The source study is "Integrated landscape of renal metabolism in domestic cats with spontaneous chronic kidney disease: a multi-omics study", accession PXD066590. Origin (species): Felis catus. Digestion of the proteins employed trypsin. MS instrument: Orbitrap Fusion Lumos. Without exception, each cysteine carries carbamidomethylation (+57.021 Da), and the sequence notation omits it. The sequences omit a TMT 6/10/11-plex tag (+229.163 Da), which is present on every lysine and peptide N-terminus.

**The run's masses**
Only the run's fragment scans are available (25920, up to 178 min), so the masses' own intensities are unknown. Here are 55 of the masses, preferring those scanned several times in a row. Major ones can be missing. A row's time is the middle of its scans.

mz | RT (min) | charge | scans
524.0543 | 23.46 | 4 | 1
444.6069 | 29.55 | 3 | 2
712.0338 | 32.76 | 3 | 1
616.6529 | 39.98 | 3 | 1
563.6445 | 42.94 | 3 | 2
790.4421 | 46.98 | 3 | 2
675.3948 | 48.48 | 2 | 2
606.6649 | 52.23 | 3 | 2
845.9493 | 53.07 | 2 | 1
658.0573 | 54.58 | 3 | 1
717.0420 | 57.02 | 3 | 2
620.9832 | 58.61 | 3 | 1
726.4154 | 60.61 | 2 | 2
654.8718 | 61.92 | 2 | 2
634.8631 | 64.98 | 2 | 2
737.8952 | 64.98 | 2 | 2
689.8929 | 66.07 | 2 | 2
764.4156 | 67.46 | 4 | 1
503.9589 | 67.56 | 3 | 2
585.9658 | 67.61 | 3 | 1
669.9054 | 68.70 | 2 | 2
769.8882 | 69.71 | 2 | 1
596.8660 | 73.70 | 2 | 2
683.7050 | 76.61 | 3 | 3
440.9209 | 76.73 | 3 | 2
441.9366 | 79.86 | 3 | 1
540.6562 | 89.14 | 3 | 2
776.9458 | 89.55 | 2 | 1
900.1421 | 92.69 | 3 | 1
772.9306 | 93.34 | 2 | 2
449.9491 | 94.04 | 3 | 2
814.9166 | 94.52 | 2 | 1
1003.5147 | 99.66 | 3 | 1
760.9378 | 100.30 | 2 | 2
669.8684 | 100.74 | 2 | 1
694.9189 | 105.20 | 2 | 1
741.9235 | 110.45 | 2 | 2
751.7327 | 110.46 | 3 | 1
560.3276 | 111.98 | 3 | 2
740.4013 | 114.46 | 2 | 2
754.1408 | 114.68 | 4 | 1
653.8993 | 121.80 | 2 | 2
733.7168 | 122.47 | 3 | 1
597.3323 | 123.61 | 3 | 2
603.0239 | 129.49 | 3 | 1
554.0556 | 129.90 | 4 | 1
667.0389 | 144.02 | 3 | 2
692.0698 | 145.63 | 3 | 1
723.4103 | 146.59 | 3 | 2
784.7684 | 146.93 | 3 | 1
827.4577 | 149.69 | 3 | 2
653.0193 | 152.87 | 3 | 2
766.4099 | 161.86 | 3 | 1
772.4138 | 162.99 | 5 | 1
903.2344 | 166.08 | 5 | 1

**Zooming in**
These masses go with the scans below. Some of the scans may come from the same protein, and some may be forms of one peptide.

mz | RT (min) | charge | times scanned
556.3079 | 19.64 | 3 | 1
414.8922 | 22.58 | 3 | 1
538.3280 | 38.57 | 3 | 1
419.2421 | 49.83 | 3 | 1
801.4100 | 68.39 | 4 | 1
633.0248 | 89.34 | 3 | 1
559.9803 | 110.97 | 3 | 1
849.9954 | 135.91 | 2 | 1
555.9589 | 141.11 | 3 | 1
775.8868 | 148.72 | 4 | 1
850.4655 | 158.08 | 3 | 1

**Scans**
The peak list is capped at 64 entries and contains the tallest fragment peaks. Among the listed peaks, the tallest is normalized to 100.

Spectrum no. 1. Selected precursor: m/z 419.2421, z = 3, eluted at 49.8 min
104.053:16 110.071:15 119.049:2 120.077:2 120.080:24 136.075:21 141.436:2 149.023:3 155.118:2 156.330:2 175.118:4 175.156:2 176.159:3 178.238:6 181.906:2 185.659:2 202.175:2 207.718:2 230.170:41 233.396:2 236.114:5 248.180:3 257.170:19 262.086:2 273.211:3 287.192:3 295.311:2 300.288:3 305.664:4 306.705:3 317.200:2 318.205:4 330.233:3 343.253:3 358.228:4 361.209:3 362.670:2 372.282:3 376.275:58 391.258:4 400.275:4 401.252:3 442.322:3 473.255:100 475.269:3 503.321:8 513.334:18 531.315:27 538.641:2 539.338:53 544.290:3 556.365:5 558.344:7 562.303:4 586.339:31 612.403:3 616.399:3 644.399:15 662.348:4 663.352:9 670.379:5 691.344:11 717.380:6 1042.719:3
Top candidate: GADIMYK (confident)
Protein: a variant or close relative of ADP/ATP translocase (SLC25A4, A0ABI7VVB8)
What each peak is: b3 (473.255) | y1 (376.275) | y2 (539.338) | cleaved tag (230.170) | b4 (586.339) | imm(Y) (136.075) | imm(M) (104.053) | a4 (558.344) | b5 (717.380) | y3 (670.379) | b2 (358.228) | b1 (287.192) | a2 (330.233)

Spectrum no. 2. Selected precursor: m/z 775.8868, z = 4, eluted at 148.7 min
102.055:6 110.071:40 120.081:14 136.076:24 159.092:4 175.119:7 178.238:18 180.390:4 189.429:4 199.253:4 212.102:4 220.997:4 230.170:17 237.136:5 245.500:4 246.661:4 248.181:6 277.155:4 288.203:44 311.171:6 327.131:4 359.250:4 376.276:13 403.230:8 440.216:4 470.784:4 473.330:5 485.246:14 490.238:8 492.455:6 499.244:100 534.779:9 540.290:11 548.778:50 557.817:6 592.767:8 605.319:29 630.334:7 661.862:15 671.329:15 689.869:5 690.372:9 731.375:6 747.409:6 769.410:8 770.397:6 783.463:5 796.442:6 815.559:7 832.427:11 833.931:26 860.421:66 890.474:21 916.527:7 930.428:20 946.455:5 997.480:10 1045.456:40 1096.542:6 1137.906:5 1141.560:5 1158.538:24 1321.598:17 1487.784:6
Top candidate: VEESGEHVILGTGELYLDCVMHDLR (confident)
Protein: 116 kDa U5 small nuclear ribonucleoprotein component (EFTUD2, A0ABI7WSW4)
What each peak is: b7++ (499.244) | b6 (860.421) | b8++ (548.778) | y2 (288.203) | y8 (1045.456) | imm(H) (110.071) | b9++ (605.319) | b14++ (833.931) | y9 (1158.538) | imm(Y) (136.076) | b15++ (890.474) | y7 (930.428) | cleaved tag (230.170) | y10 (1321.598) | y5 (671.329) | b10++ (661.862) | y4 (540.290) | a6 (832.427) | b7 (997.480) | b11++ (690.372) | y3 (403.230) | b7-H2O++ (490.238) | b13++ (769.410) | y1 (175.119) | b8 (1096.542) | imm(E) (102.055) | b5 (731.375) | y6 (770.397) | y16++ (946.455) | HV internal (237.136) | LY internal (277.155)

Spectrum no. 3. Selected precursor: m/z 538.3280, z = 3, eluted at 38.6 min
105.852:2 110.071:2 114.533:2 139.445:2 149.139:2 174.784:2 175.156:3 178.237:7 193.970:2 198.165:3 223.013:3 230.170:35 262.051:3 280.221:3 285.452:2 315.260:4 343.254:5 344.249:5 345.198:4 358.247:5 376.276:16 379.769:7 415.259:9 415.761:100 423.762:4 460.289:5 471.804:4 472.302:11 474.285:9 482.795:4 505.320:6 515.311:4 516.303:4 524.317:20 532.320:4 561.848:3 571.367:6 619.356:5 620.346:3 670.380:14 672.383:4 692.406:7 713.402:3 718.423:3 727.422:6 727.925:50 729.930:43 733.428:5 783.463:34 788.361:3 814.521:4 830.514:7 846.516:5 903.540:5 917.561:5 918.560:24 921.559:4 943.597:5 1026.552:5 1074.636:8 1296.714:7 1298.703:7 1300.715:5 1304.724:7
Relative to scan 1, the neutral mass is about 357.26 Da heavier. Recurring here: scan 1's y1 and y3. Shifted by that mass: that scan's b3 to 830.514 (b4 here), b4 to 943.597 (b5 here), b5 to 1074.636 (b6 here).
Top candidate: KGADIMYK (confident)
Protein: a variant or close relative of ADP/ATP translocase (SLC25A4, A0ABI7VVB8)
What each peak is: b4++ (415.761) | cleaved tag (230.170) | y4 (783.463) | y1 (376.276) | y3 (670.380) | b5++ (472.302) | b6 (1074.636) | b4 (830.514) | y7 (1026.552) | b3++ (358.247) | b5 (943.597) | b7++ (619.356) | precursor-H2O+++ (532.320)

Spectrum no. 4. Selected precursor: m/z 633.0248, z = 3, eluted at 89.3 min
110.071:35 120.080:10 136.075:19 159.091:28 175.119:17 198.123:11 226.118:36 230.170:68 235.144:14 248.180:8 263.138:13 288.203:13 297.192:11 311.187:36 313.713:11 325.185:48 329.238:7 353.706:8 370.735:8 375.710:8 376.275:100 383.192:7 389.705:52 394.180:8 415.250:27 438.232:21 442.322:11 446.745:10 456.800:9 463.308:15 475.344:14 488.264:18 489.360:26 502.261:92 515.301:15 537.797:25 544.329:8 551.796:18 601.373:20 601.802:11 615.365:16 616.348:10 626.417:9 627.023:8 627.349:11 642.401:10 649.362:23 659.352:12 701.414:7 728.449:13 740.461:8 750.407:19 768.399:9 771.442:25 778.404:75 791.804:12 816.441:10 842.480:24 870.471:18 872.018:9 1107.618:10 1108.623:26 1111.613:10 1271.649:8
Top candidate: IVAEEAWENHLK (confident)
Protein: Ubiquitin carboxyl-terminal hydrolase (USP15, A0ABI7XK19)
What each peak is: y1 (376.275) | cleaved tag (230.170) | imm(H) (110.071) | imm(W) (159.091) | y2 (489.360) | b5 (771.442) | b6 (842.480) | b2 (442.322) | precursor-NH3+++ (627.349) | y3++ (313.713) | b4 (642.401) | y3 (626.417) | precursor-H2O+++ (627.023) | y4++ (370.735) | y4 (740.461) | b9 (1271.649)

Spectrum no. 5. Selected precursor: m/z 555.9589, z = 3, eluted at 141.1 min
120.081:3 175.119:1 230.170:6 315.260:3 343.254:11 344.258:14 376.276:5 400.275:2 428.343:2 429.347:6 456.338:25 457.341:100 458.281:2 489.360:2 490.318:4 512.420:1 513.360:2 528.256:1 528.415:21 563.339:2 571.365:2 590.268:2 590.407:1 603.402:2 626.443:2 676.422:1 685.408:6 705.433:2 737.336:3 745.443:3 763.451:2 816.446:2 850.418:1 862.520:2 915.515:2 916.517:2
Top candidate: DLINMLFYHDR (probable)
Protein: Alpha-1,4 glucan phosphorylase (PYGL, A0ABI7WQR6)
What each peak is: cleaved tag (230.170) | b4 (685.408) | y5 (737.336) | imm(F) (120.081) | b2 (458.281) | y4 (590.268) | b5 (816.446) | b3 (571.365) | y1 (175.119) | y6 (850.418)

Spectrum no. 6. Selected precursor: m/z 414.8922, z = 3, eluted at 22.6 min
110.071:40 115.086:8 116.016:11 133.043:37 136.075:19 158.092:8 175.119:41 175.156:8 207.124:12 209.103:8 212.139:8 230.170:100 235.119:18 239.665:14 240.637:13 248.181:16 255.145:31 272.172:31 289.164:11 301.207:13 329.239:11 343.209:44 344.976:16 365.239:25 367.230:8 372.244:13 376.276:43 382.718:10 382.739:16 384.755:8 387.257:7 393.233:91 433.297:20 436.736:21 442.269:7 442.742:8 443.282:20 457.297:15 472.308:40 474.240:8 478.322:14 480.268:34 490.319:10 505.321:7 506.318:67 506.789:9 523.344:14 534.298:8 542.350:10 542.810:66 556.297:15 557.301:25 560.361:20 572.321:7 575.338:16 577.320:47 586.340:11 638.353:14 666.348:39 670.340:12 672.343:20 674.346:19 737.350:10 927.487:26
Top candidate: YICPHAPR (confident)
Protein: palmitoyl-protein hydrolase (LYPLA2, A0ABI8AN39)
What each peak is: cleaved tag (230.170) | b1 (393.233) | b2 (506.318) | y5 (577.320) | y3 (343.209) | y1 (175.119) | imm(H) (110.071) | b3 (666.348) | imm(C(cam)) (133.043) | y4 (480.268) | y2 (272.172) | y2-NH3 (255.145) | a1 (365.239) | imm(Y) (136.075) | PH internal (235.119) | a2 (478.322) | a3 (638.353) | y4++ (240.637) | PH-CO internal (207.124) | y5++ (289.164) | y6 (737.350) | y1-NH3 (158.092) | HA internal (209.103)

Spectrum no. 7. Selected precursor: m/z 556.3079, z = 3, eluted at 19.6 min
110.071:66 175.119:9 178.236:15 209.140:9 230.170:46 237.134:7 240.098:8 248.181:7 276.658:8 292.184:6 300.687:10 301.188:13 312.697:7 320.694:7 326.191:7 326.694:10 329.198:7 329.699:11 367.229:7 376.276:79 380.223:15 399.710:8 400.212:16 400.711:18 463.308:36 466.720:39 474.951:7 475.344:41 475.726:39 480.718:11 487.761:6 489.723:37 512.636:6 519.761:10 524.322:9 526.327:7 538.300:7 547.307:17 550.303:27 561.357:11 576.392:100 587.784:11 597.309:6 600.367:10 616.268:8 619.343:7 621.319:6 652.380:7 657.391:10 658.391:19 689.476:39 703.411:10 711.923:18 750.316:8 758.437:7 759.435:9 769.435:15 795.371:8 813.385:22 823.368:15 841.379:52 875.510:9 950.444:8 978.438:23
Top candidate: MTEDGTNLLSK (possible)
Protein: TPD52 like 1 (TPD52L1, A0ABI7XG75), if the peptide is right
What each peak is: y3 (576.392) | y1 (376.276) | cleaved tag (230.170) | y4 (689.476) | y2 (463.308) | precursor-H2O+++ (550.303) | b7 (978.438) | a7 (950.444)

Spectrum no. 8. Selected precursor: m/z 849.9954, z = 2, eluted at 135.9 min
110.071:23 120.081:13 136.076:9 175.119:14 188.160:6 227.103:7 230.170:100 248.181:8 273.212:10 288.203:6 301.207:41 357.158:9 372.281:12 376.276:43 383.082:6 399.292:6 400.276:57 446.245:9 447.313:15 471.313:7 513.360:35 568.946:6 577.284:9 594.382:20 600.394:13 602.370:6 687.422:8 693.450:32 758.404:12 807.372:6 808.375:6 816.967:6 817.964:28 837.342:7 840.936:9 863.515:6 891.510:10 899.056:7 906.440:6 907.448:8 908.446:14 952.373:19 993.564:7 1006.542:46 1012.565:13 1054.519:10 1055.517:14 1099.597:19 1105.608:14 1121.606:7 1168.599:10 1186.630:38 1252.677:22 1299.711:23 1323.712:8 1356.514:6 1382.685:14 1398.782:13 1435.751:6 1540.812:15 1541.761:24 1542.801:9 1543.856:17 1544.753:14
Top candidate: AVISSGFDVFAK (confident)
Protein: Complement C2 (C2, A0ABI7YSI3)
What each peak is: cleaved tag (230.170) | b2 (400.276) | b8 (1006.542) | y1 (376.276) | b1 (301.207) | y9 (1186.630) | b3 (513.360) | y4 (693.450) | y10 (1299.711) | b10 (1252.677) | y3 (594.382) | y8 (1099.597) | y2 (447.313) | b9 (1105.608) | y7 (1012.565) | b4 (600.394) | imm(F) (120.081) | y11 (1398.782) | a2 (372.281) | b7 (891.510) | a1 (273.212) | b5 (687.422) | b11 (1323.712) | a7 (863.515)

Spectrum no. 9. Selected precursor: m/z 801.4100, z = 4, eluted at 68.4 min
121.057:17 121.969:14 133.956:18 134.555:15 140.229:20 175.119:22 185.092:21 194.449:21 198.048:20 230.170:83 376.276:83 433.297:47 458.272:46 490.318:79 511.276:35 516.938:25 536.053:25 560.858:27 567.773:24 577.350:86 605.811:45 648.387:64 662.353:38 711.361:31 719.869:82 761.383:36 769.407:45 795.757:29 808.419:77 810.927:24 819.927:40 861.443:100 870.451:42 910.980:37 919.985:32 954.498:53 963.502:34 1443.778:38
Top candidate: TNHIGHTGYLN[Deamidated]TVTVSPDGSLCASGGK (confident)
Protein: Small ribosomal subunit protein RACK1 (RACK1, A0ABI7Z9T3)
What each peak is: b14-H2O++ (861.443) | y4 (577.350) | y1 (376.276) | cleaved tag (230.170) | b11++ (719.869) | y3 (490.318) | y6 (808.419) | y5 (648.387) | b16-H2O++ (954.498) | y2 (433.297) | b9++ (605.811) | b14++ (870.451) | b13++ (819.927) | b10++ (662.353) | b15-H2O++ (910.980) | b20+++ (761.383) | b16++ (963.502) | b15++ (919.985) | b11-NH3++ (711.361) | b13-H2O++ (810.927) | SP internal (185.092)

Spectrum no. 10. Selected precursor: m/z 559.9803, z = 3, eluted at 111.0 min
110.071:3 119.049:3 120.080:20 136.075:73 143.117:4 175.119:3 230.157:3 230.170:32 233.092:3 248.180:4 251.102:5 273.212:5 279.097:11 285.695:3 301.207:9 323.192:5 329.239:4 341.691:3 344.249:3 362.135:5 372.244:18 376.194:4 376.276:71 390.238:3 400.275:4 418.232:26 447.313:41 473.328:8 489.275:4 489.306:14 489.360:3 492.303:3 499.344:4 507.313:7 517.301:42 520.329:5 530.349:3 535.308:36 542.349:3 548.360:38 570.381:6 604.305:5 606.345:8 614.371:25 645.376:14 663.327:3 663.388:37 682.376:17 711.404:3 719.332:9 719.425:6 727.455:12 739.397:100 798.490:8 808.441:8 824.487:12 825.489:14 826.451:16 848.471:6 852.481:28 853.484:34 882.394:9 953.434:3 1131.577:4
Top candidate: AAYFGIYDTAK (confident)
Protein: ADP/ATP translocase (SLC25A4, A0ABI7VVB8)
What each peak is: b5 (739.397) | imm(Y) (136.075) | y1 (376.276) | b3-H2O (517.301) | y2 (447.313) | y3 (548.360) | y4 (663.388) | b3 (535.308) | cleaved tag (230.170) | b6 (852.481) | imm(F) (120.080) | b2 (372.244) | b4 (682.376) | y5 (826.451) | y4-H2O (645.376) | a6 (824.487) | YD internal (279.097) | b1 (301.207) | y5-H2O (808.441) | a3 (507.313) | y4-H2O++ (323.192) | YD-CO internal (251.102) | a1 (273.212) | a5 (711.404) | y3-H2O (530.349) | a2 (344.249)
Further peaks fit a co-eluting peptide: VAVDLAYDDISNR (3+), giving y1 (175.119) | y3 (376.194) | b2 (400.275) | y4 (489.275) | b3 (499.344) | y5 (604.305) | b4 (614.371) | y6 (719.332) | b5 (727.455) | b6 (798.490) | y7 (882.394) | y8 (953.434)

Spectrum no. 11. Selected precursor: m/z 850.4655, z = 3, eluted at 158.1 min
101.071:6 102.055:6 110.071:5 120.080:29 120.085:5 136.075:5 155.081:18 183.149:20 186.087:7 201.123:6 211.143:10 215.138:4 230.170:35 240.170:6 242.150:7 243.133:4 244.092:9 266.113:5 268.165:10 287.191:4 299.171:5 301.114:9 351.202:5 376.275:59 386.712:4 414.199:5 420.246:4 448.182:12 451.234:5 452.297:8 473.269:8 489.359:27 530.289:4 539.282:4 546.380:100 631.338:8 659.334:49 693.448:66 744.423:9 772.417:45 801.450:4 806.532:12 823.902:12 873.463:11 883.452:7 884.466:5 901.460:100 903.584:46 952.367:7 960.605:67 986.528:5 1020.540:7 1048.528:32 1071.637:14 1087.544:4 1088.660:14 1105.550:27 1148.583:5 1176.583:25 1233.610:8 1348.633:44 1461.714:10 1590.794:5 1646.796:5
Top candidate: GWGELEFGAGDLQGPLFGLK (confident)
Protein: J domain-containing protein (DNAJC11, A0ABI8A345)
What each peak is: y3 (546.380) | b6 (901.460) | y7 (960.605) | y4 (693.448) | y1 (376.275) | b4 (659.334) | y6 (903.584) | b5 (772.417) | b11 (1348.633) | cleaved tag (230.170) | b7 (1048.528) | imm(F) (120.080) | y2 (489.359) | b8 (1105.550) | b9 (1176.583) | PL-CO internal (183.149) | GP internal (155.081) | y8 (1088.660) | y8-NH3 (1071.637) | y5 (806.532) | a6 (873.463) | b12 (1461.714) | GPL internal (268.165) | PL internal (211.143) | GAGD internal (301.114) | AGD internal (244.092) | a5 (744.423) | b2 (473.269) | a4 (631.338) | b10 (1233.610) | y6++ (452.297) | b6-H2O (883.452) | QG internal (186.087) | a7 (1020.540) | LQ internal (242.150) | imm(Q) (101.071) | imm(E) (102.055) | b14 (1646.796) | GDLQ internal (414.199) | LQG internal (299.171) | b1 (287.191) | EL internal (243.133) | b8-H2O (1087.544) | EL-CO internal (215.138) | b3 (530.289)

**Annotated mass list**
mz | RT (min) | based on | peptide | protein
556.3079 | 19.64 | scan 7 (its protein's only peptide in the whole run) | MTEDGTNLLSK (uncertain) | TPD52L1, if the peptide is right (rests on one peptide)
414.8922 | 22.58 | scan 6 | YICPHAPR | LYPLA2
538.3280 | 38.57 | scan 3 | KGADIMYK | a variant or close relative of SLC25A4
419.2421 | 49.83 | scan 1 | GADIMYK | a variant or close relative of SLC25A4
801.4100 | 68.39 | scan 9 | TNHIGHTGYLN[Deamidated]TVTVSPDGSLCASGGK | RACK1
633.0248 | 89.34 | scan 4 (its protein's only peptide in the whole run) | IVAEEAWENHLK | USP15 (rests on one peptide)
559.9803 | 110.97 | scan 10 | AAYFGIYDTAK | SLC25A4
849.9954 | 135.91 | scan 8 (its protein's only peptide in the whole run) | AVISSGFDVFAK | Complement C2 (A0ABI7YSI3) (rests on one peptide)
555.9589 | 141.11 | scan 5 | DLINMLFYHDR | PYGL
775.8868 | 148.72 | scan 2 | VEESGEHVILGTGELYLDCVMHDLR | EFTUD2
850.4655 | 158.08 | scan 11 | GWGELEFGAGDLQGPLFGLK | DNAJC11

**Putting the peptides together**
- Scans 1, 3 and 10: 3 peptides of ADP/ATP translocase (SLC25A4, A0ABI7VVB8) or of its close relatives.